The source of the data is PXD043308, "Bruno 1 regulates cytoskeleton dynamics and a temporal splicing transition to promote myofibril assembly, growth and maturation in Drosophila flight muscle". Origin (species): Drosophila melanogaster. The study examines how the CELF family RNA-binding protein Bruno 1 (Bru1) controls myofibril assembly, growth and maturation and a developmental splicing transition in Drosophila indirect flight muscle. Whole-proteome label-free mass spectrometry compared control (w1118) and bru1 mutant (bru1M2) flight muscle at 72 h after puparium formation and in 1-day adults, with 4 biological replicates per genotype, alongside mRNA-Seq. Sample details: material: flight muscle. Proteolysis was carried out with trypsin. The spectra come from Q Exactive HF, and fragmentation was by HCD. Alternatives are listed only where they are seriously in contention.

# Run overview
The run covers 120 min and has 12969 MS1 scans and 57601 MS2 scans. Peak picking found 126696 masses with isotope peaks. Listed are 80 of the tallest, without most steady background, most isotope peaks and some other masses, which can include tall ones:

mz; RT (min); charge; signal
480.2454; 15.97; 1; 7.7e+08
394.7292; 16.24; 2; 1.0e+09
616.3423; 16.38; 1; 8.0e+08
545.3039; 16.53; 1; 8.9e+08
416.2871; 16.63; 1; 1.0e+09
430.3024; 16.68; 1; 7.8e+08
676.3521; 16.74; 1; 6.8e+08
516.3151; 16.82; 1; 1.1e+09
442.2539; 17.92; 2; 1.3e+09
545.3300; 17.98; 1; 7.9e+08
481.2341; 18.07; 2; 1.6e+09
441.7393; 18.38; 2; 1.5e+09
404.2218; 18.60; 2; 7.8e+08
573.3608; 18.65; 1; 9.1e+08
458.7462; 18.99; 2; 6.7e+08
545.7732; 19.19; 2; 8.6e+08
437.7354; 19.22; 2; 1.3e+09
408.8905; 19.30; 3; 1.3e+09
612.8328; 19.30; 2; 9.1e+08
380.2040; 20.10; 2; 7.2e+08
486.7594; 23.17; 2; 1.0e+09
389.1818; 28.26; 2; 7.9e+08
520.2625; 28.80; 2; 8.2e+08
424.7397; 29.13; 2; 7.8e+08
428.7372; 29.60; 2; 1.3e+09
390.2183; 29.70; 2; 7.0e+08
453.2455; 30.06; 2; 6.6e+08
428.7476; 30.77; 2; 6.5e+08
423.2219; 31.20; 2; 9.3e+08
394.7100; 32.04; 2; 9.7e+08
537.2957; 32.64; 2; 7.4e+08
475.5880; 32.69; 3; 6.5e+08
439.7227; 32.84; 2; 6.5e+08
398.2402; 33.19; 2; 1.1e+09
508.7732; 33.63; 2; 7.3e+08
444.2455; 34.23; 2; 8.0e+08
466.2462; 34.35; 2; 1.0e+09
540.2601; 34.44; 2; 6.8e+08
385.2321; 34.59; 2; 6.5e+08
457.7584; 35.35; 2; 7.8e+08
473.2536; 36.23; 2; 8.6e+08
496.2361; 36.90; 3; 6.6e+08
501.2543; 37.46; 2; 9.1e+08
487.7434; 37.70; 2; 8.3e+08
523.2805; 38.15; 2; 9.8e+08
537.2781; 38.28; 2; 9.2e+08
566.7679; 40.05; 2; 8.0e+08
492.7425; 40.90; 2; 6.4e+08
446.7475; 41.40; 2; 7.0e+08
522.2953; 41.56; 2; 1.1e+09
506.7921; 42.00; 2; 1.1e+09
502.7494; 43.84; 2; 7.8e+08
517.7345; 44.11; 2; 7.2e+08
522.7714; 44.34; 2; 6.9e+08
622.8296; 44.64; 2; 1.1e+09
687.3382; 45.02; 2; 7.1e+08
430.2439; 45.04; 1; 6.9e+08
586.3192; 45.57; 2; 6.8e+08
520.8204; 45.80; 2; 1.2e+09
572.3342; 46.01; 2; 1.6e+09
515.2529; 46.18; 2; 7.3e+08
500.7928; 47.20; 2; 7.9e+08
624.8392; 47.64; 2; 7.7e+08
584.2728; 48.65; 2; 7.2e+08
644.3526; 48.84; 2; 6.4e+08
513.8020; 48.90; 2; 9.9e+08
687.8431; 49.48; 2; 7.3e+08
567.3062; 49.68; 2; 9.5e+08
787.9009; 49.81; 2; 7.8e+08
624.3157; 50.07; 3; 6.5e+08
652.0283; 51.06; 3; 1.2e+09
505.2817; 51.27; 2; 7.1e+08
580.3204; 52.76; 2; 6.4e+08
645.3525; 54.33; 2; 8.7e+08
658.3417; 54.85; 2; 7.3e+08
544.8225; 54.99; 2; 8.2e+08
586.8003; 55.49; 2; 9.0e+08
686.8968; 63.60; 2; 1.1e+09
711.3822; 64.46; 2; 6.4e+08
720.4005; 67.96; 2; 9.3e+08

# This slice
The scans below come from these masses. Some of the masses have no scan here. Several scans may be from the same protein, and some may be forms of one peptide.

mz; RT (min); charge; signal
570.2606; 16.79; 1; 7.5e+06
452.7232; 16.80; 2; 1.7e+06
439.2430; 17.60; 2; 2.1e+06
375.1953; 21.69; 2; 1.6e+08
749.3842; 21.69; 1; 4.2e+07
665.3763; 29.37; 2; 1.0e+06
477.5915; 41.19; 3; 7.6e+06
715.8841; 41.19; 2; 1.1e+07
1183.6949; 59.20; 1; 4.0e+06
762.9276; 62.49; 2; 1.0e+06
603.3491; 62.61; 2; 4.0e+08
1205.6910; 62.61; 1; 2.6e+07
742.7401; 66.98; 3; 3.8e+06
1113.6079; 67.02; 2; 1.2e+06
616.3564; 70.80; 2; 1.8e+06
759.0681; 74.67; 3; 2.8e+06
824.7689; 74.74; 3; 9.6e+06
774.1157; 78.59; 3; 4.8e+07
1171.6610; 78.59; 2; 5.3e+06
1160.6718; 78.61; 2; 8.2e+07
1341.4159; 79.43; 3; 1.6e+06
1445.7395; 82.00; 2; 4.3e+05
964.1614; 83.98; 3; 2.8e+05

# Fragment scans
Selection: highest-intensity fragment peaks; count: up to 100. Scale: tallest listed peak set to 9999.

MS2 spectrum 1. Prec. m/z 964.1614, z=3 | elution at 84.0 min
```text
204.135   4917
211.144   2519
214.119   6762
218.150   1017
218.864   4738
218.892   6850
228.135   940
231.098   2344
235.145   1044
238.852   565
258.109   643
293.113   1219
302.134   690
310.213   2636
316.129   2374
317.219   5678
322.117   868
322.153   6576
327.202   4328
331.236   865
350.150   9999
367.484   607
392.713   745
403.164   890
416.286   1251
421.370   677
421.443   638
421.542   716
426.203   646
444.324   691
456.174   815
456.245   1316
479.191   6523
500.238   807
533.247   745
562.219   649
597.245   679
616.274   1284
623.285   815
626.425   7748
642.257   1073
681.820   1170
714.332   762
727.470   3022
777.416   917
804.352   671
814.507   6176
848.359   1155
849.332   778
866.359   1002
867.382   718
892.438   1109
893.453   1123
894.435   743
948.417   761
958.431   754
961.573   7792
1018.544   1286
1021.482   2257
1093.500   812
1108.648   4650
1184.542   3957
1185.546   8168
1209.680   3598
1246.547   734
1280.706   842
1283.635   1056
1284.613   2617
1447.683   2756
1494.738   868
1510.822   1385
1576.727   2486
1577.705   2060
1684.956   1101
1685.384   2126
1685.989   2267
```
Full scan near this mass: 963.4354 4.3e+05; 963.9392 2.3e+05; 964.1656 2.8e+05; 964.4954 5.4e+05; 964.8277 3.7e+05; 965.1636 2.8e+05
Potential peptides:
- NVIEC(cam)SYVQSTVTEATFFSTPLVLGK, firm
Protein: Malate dehydrogenase, mitochondrial (Mdh2, Q9VEB1)
Peak annotations:
204.135  y2
214.119  b2
302.134  int(TEA)
310.213  int(PLV)
317.219  y3
327.202  b3
403.164  int(IEC(cam))
416.286  y4
456.245  b4
616.274  b5
626.425  y6
727.470  y7
814.507  y8
848.359  b7-H2O
849.332  b7-NH3
866.359  b7
948.417  b8-NH3
961.573  y9
1093.500  b9
1108.648  y10
1209.680  y11
1280.706  y12
1510.822  y14
Further peaks fit a co-eluting peptide: YWEYVYEDSMDLIAK, 2+, precursor 962.94. Ions: y2 218.150, y3 331.236, b2 350.150, b3 479.191, b4 642.257, y7 777.416, y9 1021.482

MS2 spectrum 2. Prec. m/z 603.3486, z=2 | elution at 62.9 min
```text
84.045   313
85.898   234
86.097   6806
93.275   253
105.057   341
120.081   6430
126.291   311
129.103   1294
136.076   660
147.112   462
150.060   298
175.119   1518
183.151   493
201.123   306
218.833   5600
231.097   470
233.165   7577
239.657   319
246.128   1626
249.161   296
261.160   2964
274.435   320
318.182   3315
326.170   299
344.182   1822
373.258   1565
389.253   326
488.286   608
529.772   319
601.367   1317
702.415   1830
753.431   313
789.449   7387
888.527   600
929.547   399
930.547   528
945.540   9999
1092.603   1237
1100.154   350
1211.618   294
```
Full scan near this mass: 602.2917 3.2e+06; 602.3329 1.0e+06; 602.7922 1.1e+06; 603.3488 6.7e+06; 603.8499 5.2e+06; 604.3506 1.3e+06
Potential peptides:
- LFGVSTLDVVR, firm
Protein: Malate dehydrogenase, mitochondrial (Mdh2, Q9VEB1)
Peak annotations:
86.097  imm. L/I
120.081  imm. F
175.119  y1
233.165  a2
261.160  b2
318.182  b3
373.258  y3
488.286  y4
601.367  y5
702.415  y6
789.449  y7
888.527  y8
945.540  y9
1092.603  y10

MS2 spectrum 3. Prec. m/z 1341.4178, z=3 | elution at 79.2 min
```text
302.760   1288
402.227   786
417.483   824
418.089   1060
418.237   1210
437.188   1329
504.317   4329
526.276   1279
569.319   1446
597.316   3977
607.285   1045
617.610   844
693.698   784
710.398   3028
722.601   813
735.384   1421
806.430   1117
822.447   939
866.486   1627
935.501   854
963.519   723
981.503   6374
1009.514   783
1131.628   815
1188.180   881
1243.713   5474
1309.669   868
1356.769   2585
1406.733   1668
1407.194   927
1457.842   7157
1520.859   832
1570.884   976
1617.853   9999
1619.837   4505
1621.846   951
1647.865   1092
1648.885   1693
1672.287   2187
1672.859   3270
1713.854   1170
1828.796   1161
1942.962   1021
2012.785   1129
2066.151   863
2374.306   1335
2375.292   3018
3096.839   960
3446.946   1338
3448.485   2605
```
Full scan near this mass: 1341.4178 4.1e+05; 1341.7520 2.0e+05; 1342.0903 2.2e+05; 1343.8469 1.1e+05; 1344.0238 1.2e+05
Potential peptides:
- AFIGHALGVDPQTVQIPVIGGHSGVTILPVLSQSQPLFK as its M+1 isotope, good
Protein: Malate dehydrogenase, mitochondrial (Mdh2, Q9VEB1)
Peak annotations:
504.317  y4
526.276  b5
569.319  a6
597.316  b6
710.398  b7
866.486  b9
963.519  b10-H2O
981.503  b10
1243.713  y11
1356.769  y12
1406.733  b14
1520.859  y29++
1647.865  b16
2374.306  y23
2375.292  y23 isotope

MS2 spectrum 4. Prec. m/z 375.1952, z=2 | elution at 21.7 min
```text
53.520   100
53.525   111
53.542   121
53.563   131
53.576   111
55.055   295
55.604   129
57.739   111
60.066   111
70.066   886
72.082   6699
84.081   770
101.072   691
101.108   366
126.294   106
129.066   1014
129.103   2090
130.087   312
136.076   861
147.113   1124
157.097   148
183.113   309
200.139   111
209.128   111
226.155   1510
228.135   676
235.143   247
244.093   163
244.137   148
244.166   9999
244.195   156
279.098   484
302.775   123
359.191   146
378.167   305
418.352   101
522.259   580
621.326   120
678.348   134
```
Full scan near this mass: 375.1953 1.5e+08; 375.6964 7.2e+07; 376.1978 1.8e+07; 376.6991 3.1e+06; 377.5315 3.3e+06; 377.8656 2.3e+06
Potential peptides:
- AGVYDPK, firm
Protein: Malate dehydrogenase, mitochondrial (Mdh2, Q9VEB1)
Peak annotations:
70.066  imm. P
72.082  imm. V
84.081  imm. K-NH3
101.072  a2
101.108  imm. K
129.066  b2
129.103  y1-H2O
130.087  y1-NH3
136.076  imm. Y
147.113  y1
157.097  int(GV)
200.139  a3
226.155  y2-H2O
228.135  b3
244.166  y2
279.098  int(YD)
359.191  y3
378.167  int(VYD)
522.259  y4
621.326  y5
678.348  y6

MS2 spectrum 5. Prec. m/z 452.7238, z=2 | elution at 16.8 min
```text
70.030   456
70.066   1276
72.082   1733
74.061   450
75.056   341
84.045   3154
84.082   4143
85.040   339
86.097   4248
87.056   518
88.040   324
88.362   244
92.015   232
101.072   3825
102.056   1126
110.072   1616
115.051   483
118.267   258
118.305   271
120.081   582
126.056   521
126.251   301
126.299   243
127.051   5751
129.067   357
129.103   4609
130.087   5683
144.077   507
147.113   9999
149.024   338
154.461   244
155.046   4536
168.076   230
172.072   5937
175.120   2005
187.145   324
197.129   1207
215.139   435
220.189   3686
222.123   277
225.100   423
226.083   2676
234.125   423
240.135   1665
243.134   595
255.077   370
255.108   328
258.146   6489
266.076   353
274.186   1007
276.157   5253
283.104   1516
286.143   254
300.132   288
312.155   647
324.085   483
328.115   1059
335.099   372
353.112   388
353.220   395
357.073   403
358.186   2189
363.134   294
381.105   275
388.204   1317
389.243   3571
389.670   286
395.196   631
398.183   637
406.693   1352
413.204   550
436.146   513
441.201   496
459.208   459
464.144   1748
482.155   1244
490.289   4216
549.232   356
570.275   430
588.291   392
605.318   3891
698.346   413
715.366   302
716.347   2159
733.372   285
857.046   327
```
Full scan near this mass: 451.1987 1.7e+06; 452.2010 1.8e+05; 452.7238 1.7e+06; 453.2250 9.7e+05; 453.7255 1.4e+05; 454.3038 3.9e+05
Potential peptides:
- GNQDTIEK, firm
Protein: Malate dehydrogenase, mitochondrial (Mdh2, Q9VEB1)
Peak annotations:
74.061  imm. T
84.045  imm. E-H2O
84.082  imm. K-NH3
86.097  imm. L/I
87.056  imm. N
88.040  imm. D
101.072  imm. Q
102.056  imm. E
129.103  y1-H2O
130.087  y1-NH3
144.077  a2
147.113  y1
155.046  b2-NH3
172.072  b2
187.145  int(TI-CO)
197.129  int(TI-H2O)
215.139  int(TI)
243.134  int(IE)
258.146  y2-H2O
276.157  y2
283.104  b3-NH3
300.132  b3
358.186  y6-H2O++
389.243  y3
459.208  int(DTIE)
490.289  y4
588.291  y5-NH3
605.318  y5
715.366  y6-H2O
716.347  y6-NH3
733.372  y6

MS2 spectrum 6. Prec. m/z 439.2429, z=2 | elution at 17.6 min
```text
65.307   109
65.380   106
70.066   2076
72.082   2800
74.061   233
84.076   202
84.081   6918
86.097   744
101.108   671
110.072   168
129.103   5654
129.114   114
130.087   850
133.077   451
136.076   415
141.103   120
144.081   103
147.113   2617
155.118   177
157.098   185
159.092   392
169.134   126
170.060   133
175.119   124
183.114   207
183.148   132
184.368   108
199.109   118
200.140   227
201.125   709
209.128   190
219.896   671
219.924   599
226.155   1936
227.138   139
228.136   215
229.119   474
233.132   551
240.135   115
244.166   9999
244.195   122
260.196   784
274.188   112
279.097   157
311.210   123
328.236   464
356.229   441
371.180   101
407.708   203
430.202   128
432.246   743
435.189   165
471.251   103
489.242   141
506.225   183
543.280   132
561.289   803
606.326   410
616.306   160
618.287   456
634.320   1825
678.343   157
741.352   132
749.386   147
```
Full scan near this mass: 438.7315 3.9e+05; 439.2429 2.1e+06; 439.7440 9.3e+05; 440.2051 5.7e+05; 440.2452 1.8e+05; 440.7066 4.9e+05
Compared with scan 4, this peptide measures about 128.10 Da heavier. Shared peaks include that scan's y1, y2 and y6. Moved by the same mass: that scan's b3 to 356.229 (b4 here).
Potential peptides:
- KAGVYDPK, firm
Protein: Malate dehydrogenase, mitochondrial (Mdh2, Q9VEB1)
Peak annotations:
70.066  imm. P
72.082  imm. V
84.081  imm. K-NH3
101.108  a1
129.103  y1-H2O
130.087  y1-NH3
136.076  imm. Y
147.113  y1
157.098  int(GV)
183.114  b2-NH3
200.140  b2
226.155  y2-H2O
227.138  y2-NH3
228.136  int(AGV)
240.135  b3-NH3
244.166  y2
279.097  int(YD)
328.236  a4
356.229  b4
435.189  int(GVYD)
606.326  a6
616.306  b6-H2O
634.320  b6
678.343  y6
749.386  y7

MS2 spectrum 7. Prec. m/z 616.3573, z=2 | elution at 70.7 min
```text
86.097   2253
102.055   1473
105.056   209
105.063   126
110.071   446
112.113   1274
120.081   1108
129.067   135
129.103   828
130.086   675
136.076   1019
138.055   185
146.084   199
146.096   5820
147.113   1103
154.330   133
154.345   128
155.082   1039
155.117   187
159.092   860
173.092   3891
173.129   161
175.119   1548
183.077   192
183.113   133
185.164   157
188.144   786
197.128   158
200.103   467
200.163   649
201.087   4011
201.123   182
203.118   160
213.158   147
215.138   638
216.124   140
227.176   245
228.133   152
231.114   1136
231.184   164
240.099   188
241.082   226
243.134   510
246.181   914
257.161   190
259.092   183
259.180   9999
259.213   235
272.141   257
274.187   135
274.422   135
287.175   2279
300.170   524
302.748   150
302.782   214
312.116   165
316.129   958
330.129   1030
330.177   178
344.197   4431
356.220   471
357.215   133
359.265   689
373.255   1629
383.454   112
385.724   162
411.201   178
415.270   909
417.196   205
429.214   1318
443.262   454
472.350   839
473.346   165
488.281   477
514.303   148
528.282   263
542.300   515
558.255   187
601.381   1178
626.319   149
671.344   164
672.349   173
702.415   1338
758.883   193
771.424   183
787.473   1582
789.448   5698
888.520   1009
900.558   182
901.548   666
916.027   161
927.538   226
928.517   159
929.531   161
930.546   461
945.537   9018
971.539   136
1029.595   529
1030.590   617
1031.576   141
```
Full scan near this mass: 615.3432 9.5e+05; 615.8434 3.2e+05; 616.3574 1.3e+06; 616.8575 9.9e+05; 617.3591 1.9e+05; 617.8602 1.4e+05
Relative to scan 2, this peptide measures about 26.02 Da heavier. Recurring here: that scan's y1, y3, y4, y6, y7, y8 and y9. Moved by the same mass: scan 2's b2 to 287.175, b3 to 344.197.
Potential peptides:
- (+26)-LFGVSTLDVVR, fair
Protein: Malate dehydrogenase, mitochondrial (Mdh2, Q9VEB1), if the peptide is right
Peak annotations:
86.097  imm. L/I
112.113  a1
120.081  imm. F
175.119  y1
197.128  int(TL-H2O)
215.138  int(TL)
257.161  y2-NH3
259.180  a2
274.187  y2
287.175  b2
344.197  b3
373.255  y3
415.270  a4
417.196  int(STLD)
443.262  b4
488.281  y4
702.415  y6
789.448  y7
888.520  y8
928.517  y9-NH3
945.537  y9

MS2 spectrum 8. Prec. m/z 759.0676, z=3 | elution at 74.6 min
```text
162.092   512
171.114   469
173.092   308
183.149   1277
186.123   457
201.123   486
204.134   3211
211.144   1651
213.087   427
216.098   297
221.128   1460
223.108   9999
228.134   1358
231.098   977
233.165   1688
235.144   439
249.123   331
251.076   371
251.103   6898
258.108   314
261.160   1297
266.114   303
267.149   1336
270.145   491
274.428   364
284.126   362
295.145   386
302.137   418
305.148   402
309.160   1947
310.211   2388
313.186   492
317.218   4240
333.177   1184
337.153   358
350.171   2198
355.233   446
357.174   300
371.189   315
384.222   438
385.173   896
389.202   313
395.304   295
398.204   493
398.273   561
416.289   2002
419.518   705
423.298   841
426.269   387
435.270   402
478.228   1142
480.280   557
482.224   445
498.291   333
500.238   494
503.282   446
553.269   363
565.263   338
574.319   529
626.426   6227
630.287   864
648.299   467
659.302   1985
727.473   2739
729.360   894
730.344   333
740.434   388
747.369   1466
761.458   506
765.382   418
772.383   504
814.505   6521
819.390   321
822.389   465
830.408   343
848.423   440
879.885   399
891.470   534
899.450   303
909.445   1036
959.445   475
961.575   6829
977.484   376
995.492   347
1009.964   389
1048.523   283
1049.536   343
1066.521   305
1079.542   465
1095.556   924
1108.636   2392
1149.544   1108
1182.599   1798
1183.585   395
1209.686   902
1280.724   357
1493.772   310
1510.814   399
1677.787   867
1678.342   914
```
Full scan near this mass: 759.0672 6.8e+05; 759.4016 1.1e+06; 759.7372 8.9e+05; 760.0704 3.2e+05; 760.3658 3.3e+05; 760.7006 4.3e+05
Compared with scan 1, the neutral mass is about 615.28 Da lighter. Recurring here: that scan's y6, y7, y8, y9, y10, y11, y12 and y14. Moved by the same mass: that scan's b9 to 478.228 (b4 here).
Potential peptides:
- SYVQSTVTEATFFSTPLVLGK, firm
Protein: Malate dehydrogenase, mitochondrial (Mdh2, Q9VEB1)
Peak annotations:
171.114  int(LG)
173.092  int(AT)
183.149  int(PL-CO)
186.123  y2-H2O
201.123  int(TV)
204.134  y2
211.144  int(PL)
213.087  int(TE-H2O)
216.098  int(QS)
221.128  int(TF-CO)
223.108  a2
228.134  int(VQ)
231.098  int(TE)
249.123  int(TF)
251.103  b2
267.149  int(FF-CO)
284.126  int(TEA-H2O)
295.145  int(FF)
302.137  int(TEA)
310.211  int(PLV)
317.218  y3
350.171  b3
355.233  y7-H2O++
389.202  int(STVT)
416.289  y4
423.298  int(PLVL)
478.228  b4
565.263  b5
626.426  y6
648.299  b6-H2O
727.473  y7
747.369  b7-H2O
765.382  b7
814.505  y8
848.423  b8-H2O
961.575  y9
1108.636  y10
1149.544  b11-H2O
1209.686  y11
1280.724  y12
1493.772  y14-NH3
1510.814  y14

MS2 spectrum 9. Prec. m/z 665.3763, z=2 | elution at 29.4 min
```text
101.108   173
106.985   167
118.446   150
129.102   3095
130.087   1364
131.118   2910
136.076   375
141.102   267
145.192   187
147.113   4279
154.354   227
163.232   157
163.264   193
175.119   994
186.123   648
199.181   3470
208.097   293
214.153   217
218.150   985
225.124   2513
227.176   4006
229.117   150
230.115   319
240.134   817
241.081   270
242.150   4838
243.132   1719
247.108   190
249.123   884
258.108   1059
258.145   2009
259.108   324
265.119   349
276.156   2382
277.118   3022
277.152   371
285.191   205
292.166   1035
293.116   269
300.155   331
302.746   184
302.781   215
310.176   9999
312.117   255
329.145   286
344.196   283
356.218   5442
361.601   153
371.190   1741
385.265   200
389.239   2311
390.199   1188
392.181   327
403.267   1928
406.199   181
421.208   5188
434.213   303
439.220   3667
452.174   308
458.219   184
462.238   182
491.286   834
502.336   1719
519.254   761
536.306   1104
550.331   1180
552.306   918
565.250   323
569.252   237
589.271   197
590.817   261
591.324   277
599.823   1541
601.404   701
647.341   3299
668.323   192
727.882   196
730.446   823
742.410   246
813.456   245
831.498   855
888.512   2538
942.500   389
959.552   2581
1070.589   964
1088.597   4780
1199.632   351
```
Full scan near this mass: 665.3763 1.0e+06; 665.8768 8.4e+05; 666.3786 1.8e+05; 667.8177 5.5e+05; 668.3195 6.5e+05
Potential peptides:
- IQEAGTEVVK(cam)AK, good
Protein: Malate dehydrogenase, mitochondrial (Mdh2, Q9VEB1)
Peak annotations:
101.108  imm. K
129.102  y1-H2O
130.087  y1-NH3
147.113  y1
214.153  a2
218.150  y2
225.124  b2-NH3
230.115  int(AGT)
242.150  b2
258.108  int(EAG)
329.145  int(QEA)
371.190  b3
403.267  y3
502.336  y4
599.823  y11-H2O++
601.404  y5
730.446  y6
831.498  y7
888.512  y8
959.552  y9
1070.589  y10-H2O
1088.597  y10
1199.632  y11-NH3

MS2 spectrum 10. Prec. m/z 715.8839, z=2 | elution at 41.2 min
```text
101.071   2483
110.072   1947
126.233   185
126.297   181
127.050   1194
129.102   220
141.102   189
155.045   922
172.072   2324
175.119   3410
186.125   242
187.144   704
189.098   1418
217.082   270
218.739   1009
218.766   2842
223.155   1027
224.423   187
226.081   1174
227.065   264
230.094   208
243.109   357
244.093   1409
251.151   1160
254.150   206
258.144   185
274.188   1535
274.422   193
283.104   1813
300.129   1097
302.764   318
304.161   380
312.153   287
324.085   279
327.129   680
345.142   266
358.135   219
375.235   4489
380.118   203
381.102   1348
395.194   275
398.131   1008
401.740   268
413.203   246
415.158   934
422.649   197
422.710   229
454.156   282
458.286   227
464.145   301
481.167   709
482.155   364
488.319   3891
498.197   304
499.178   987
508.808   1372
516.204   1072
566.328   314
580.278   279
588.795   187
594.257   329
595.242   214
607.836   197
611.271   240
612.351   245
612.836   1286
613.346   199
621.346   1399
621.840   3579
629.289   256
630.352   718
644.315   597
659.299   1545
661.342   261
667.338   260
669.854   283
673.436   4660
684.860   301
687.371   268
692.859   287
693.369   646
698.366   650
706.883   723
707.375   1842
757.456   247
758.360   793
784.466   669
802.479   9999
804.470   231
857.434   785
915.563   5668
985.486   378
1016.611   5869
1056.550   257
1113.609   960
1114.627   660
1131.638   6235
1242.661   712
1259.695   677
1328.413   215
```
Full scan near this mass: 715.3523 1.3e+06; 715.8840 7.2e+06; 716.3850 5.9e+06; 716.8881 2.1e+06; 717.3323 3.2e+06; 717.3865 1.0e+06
Against scan 5, the neutral mass is about 526.32 Da heavier. Shared peaks include scan 5's b2 and b3. Moved by the same mass: scan 5's y1 to 673.436 (y5 here), y2 to 802.479 (y6 here), y3 to 915.563 (y7 here), y4 to 1016.611 (y8 here), y5 to 1131.638 (y9 here).
Potential peptides:
- GNQDTIEK(cam)LTVR, fair
Protein: Malate dehydrogenase, mitochondrial (Mdh2, Q9VEB1), if the peptide is right
Peak annotations:
101.071  imm. Q
155.045  b2-NH3
172.072  b2
175.119  y1
217.082  int(DT)
243.109  int(NQ)
244.093  int(QD)
274.188  y2
283.104  b3-NH3
300.129  b3
327.129  int(QDT-H2O)
345.142  int(QDT)
358.135  int(NQD)
375.235  y3
398.131  b4-NH3
401.740  y6++
415.158  b4
458.286  y7++
488.319  y4
498.197  b5-H2O
499.178  b5-NH3
508.808  y8++
516.204  b5
566.328  y9++
621.346  y10-H2O++
621.840  y10-NH3++
629.289  b6
630.352  y10++
673.436  y5
687.371  y11++
706.883  precursor-H2O++
707.375  precursor-NH3++
784.466  y6-H2O
802.479  y6
915.563  y7
1016.611  y8
1131.638  y9
1242.661  y10-NH3
1259.695  y10

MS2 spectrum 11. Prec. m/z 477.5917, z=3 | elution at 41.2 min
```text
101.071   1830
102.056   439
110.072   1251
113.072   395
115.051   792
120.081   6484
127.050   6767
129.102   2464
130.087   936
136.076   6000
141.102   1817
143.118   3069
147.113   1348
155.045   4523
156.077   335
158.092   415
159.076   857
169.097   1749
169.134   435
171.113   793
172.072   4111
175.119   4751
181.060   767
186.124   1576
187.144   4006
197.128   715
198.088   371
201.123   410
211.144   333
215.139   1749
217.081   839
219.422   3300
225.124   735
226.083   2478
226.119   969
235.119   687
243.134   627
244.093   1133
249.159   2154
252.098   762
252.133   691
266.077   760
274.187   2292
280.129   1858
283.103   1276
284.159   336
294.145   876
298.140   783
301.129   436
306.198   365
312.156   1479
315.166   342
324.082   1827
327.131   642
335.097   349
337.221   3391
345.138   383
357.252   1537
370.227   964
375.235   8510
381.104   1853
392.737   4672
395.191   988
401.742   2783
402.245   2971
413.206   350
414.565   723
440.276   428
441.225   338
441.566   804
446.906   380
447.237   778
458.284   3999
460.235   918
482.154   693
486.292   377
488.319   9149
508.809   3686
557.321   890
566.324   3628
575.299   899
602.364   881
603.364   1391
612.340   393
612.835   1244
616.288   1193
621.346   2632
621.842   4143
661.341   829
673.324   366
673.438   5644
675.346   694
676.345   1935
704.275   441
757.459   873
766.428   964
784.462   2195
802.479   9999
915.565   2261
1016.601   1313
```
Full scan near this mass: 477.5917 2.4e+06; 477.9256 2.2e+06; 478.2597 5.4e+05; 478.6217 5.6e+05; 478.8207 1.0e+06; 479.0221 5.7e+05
Compared with scan 5, this peptide measures about 526.32 Da heavier. Recurring here: that scan's b2. Moved by the same mass: scan 5's y1 to 673.438 (y5 here), y2 to 802.479 (y6 here), y3 to 915.565 (y7 here), y4 to 1016.601 (y8 here).
Potential peptides:
- GNQDTIEK(cam)LTVR, good
Protein: Malate dehydrogenase, mitochondrial (Mdh2, Q9VEB1)
Peak annotations:
101.071  imm. Q
102.056  imm. E
155.045  b2-NH3
158.092  y1-NH3
172.072  b2
175.119  y1
187.144  int(TI-CO)
197.128  int(TI-H2O)
201.123  int(TV)
215.139  int(TI)
217.081  int(DT)
225.124  int(IE-H2O)
243.134  int(IE)
244.093  int(QD)
274.187  y2
283.103  b3-NH3
315.166  int(EK(cam))
327.131  int(QDT-H2O)
337.221  y5++
345.138  int(QDT)
375.235  y3
392.737  y6-H2O++
401.742  y6++
458.284  y7++
488.319  y4
508.809  y8++
557.321  y9-H2O++
566.324  y9++
621.346  y10-H2O++
621.842  y10-NH3++
673.438  y5
784.462  y6-H2O
802.479  y6
915.565  y7
1016.601  y8

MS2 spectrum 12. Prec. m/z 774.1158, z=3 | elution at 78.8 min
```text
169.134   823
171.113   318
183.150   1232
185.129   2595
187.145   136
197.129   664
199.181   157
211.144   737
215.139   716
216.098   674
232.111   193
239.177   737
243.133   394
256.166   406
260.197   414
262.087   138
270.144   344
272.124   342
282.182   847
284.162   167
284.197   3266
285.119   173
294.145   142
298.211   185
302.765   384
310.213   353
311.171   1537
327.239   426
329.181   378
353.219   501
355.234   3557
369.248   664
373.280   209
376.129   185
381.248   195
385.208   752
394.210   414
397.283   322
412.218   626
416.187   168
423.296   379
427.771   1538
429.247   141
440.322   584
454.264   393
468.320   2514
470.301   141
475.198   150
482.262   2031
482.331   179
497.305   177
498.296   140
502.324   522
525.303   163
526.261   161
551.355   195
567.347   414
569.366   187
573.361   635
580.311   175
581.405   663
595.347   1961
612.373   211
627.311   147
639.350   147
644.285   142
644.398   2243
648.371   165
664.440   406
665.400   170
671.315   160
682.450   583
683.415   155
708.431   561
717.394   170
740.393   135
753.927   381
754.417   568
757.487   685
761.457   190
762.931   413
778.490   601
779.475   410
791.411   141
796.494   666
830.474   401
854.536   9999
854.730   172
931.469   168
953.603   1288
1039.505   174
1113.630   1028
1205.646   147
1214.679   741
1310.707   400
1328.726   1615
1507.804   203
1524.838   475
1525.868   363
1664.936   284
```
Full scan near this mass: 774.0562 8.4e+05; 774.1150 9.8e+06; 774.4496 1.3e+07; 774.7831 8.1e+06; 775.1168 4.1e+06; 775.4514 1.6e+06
Potential peptides:
- ALVAIITNPVNTC(cam)VPIAAEILK, firm
Protein: Malate dehydrogenase, mitochondrial (Mdh2, Q9VEB1)
Peak annotations:
169.134  int(PV-CO)
171.113  int(VA)
183.150  int(PI-CO)
185.129  b2
187.145  y3++
197.129  int(PV)
211.144  int(PI)
215.139  int(IT)
216.098  int(TN)
243.133  int(EI)
256.166  int(IAA)
260.197  y2
262.087  int(TC(cam))
272.124  int(AAE)
282.182  int(PIA)
284.197  b3
298.211  int(AII)
310.213  int(VPI)
311.171  int(NPV)
327.239  a4
329.181  int(ITN)
353.219  int(PIAA)
355.234  b4
373.280  y3
376.129  int(NTC(cam))
381.248  int(VPIA)
385.208  int(IAAE)
397.283  int(LVAI)
412.218  int(TNPV)
427.771  y8++
440.322  a5
468.320  b5
475.198  int(VNTC(cam))
482.262  int(PIAAE)
502.324  y4
573.361  y5
581.405  b6
595.347  int(PIAAEI)
644.398  y6
664.440  b7-H2O
671.315  int(PVNTC(cam)V)
682.450  b7
753.927  y14-H2O++
754.417  y14-NH3++
757.487  y7
762.931  y14++
778.490  b8-H2O
796.494  b8
854.536  y8
953.603  y9
1113.630  y10
1214.679  y11
1310.707  y12-H2O
1328.726  y12
1524.838  y14

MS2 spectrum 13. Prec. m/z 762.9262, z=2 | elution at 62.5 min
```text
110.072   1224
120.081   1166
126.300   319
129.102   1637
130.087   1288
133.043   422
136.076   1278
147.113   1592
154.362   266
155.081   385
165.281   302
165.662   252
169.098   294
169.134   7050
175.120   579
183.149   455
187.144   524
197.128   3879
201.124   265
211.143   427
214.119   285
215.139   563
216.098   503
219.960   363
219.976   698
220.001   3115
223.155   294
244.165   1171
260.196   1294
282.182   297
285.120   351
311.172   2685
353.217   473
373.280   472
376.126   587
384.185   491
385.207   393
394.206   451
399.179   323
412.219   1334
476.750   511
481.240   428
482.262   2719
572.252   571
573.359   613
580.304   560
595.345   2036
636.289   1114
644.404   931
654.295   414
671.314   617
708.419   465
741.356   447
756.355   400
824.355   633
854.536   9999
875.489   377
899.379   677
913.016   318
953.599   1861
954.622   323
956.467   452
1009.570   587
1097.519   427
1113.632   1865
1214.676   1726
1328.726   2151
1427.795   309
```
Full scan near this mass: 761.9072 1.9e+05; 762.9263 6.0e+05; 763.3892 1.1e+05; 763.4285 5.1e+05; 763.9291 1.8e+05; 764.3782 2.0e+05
Relative to scan 12, the neutral mass is about 795.49 Da lighter. Recurring here: that scan's y3, y5, y6, y8, y9, y10, y11 and y12.
Potential peptides:
- PVNTC(cam)VPIAAEILK, firm
Protein: Malate dehydrogenase, mitochondrial (Mdh2, Q9VEB1)
Peak annotations:
129.102  y1-H2O
130.087  y1-NH3
133.043  imm. C(cam)
147.113  y1
169.134  a2
183.149  int(PI-CO)
197.128  b2
211.143  int(PI)
214.119  int(VN)
216.098  int(NT)
260.196  y2
282.182  int(PIA)
311.172  b3
353.217  int(PIAA)
373.280  y3
376.126  int(NTC(cam))
385.207  int(IAAE)
394.206  b4-H2O
412.219  b4
482.262  int(PIAAE)
572.252  b5
573.359  y5
595.345  int(PIAAEI)
644.404  y6
654.295  b6-NH3
671.314  b6
854.536  y8
953.599  y9
1113.632  y10
1214.676  y11
1328.726  y12
1427.795  y13

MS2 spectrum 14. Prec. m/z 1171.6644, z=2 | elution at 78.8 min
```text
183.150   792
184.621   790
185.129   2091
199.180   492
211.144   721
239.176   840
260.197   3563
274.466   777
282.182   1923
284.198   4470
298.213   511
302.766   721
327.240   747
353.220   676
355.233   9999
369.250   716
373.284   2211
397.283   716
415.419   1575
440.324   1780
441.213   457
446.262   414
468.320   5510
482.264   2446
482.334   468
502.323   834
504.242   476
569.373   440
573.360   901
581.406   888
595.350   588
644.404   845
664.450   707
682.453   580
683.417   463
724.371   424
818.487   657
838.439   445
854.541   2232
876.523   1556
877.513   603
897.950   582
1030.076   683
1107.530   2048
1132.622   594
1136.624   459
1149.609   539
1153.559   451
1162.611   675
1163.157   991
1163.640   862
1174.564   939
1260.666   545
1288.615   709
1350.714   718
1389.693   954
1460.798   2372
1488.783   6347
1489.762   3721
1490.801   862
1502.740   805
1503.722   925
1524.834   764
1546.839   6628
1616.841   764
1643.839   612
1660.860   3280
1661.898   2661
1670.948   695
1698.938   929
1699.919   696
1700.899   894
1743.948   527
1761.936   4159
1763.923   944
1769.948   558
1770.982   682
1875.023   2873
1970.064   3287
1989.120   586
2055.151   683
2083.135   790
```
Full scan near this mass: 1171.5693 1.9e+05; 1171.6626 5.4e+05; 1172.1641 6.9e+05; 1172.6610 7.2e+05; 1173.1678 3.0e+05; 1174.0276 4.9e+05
Potential peptides: no peptide assigned

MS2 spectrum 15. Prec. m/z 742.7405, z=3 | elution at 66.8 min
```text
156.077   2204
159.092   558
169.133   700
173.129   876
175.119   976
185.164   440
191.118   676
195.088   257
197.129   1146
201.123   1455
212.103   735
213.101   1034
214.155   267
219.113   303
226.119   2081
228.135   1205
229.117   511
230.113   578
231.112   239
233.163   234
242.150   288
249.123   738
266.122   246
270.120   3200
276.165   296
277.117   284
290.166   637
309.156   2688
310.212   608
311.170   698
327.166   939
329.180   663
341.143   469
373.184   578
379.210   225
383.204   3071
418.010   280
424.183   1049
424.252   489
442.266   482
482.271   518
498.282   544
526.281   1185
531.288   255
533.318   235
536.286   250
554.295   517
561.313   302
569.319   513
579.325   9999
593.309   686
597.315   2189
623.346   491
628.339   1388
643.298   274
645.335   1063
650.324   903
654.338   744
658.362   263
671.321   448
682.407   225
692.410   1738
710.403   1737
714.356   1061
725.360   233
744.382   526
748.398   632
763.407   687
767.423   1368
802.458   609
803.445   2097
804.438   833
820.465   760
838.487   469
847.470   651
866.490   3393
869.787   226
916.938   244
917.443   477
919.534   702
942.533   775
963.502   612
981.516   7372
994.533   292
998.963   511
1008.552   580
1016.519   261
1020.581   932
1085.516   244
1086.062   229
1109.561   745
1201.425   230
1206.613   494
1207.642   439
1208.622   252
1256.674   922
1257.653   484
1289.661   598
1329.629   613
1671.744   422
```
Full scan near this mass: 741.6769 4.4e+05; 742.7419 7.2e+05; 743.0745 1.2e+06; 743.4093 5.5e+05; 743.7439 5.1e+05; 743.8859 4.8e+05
Potential peptides:
- AFIGHALGVDPQTVQIPVIGGH, firm
Protein: Malate dehydrogenase, mitochondrial (Mdh2, Q9VEB1)
Peak annotations:
156.077  y1
169.133  int(PV-CO)
173.129  int(TV-CO)
191.118  a2
195.088  y2-H2O
197.129  int(PV)
201.123  int(TV)
212.103  int(QT-H2O)
213.101  y2
214.155  int(QI-CO)
219.113  b2
226.119  int(PQ)
228.135  int(VQ)
230.113  int(QT)
242.150  int(QI)
266.122  int(GHA)
270.120  y3
290.166  y6++
309.156  int(PQT-H2O)
310.212  int(IPV)
311.170  int(QTV-H2O)
327.166  int(PQT)
329.180  int(QTV)
341.143  int(DPQ)
379.210  int(IGHA)
383.204  y4
442.266  int(TVQI)
482.271  y5
498.282  a5
526.281  b5
554.295  int(PQTVQ)
569.319  a6
579.325  y6
597.315  b6
623.346  y12++
645.335  b13-H2O++
654.338  b13++
682.407  a7
692.410  y7
710.403  b7
767.423  b8
803.445  y8-NH3
820.465  y8
866.490  b9
919.534  y9
963.502  b10-H2O
981.516  b10
1020.581  y10
1206.613  b12
1289.661  b13-H2O

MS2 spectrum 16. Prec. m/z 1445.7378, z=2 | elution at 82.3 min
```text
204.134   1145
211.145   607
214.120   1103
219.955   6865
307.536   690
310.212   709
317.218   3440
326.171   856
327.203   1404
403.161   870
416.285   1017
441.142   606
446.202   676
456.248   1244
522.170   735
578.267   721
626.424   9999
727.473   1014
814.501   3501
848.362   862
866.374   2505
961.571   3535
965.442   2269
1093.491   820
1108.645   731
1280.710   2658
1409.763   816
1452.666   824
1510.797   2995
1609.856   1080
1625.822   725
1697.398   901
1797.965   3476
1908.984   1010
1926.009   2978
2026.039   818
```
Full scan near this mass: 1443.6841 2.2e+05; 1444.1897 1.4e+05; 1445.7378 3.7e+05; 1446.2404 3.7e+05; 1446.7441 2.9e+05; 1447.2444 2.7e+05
The same neutral mass as scan 1, at another charge, but 2 min earlier. The peaks in common include scan 1's y4, y6, y7, y8, y9, y10, y12 and y14.
Potential peptides:
- NVIEC(cam)SYVQSTVTEATFFSTPLVLGK, firm
Protein: Malate dehydrogenase, mitochondrial (Mdh2, Q9VEB1)
Peak annotations:
204.134  y2
211.145  int(PL)
214.120  b2
310.212  int(PLV)
317.218  y3
327.203  b3
403.161  int(IEC(cam))
416.285  y4
456.248  b4
626.424  y6
727.473  y7
814.501  y8
848.362  b7-H2O
866.374  b7
961.571  y9
965.442  b8
1093.491  b9
1108.645  y10
1280.710  y12
1409.763  y13
1510.797  y14
1609.856  y15
1797.965  y17
1908.984  y18-NH3
1926.009  y18

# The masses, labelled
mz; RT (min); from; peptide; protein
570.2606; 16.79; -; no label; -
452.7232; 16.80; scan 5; GNQDTIEK; Mdh2
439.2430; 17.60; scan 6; KAGVYDPK; Mdh2
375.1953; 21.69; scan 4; AGVYDPK; Mdh2
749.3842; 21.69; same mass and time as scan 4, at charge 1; AGVYDPK; Mdh2
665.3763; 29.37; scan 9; IQEAGTEVVK(cam)AK; Mdh2
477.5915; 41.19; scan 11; GNQDTIEK(cam)LTVR; Mdh2
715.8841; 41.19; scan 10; GNQDTIEK(cam)LTVR (uncertain); Mdh2, if the peptide is right
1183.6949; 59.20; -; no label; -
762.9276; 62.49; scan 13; PVNTC(cam)VPIAAEILK; Mdh2
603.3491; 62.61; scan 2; LFGVSTLDVVR; Mdh2
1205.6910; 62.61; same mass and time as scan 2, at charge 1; LFGVSTLDVVR; Mdh2
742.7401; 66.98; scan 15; AFIGHALGVDPQTVQIPVIGGH; Mdh2
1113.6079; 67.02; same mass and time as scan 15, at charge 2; AFIGHALGVDPQTVQIPVIGGH; Mdh2
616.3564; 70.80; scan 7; (+26)-LFGVSTLDVVR (uncertain); Mdh2, if the peptide is right
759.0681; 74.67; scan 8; SYVQSTVTEATFFSTPLVLGK; Mdh2
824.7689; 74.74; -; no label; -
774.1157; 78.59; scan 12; ALVAIITNPVNTC(cam)VPIAAEILK; Mdh2
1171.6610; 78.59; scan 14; no label; -
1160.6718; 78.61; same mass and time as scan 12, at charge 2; ALVAIITNPVNTC(cam)VPIAAEILK; Mdh2
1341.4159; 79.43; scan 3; AFIGHALGVDPQTVQIPVIGGHSGVTILPVLSQSQPLFK as its M+1 isotope; Mdh2
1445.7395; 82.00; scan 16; NVIEC(cam)SYVQSTVTEATFFSTPLVLGK; Mdh2
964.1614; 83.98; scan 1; NVIEC(cam)SYVQSTVTEATFFSTPLVLGK; Mdh2

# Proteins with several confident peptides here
- Scans 1, 2, 3, 4, 5, 6, 8, 9, 11, 12, 13, 15 and 16: 12 peptides of Malate dehydrogenase, mitochondrial (Mdh2, Q9VEB1). These scans cover residues 135-164, 166-176, 179-241 and 271-296 of its 336 residues. Scans 7 and 10 may belong here too.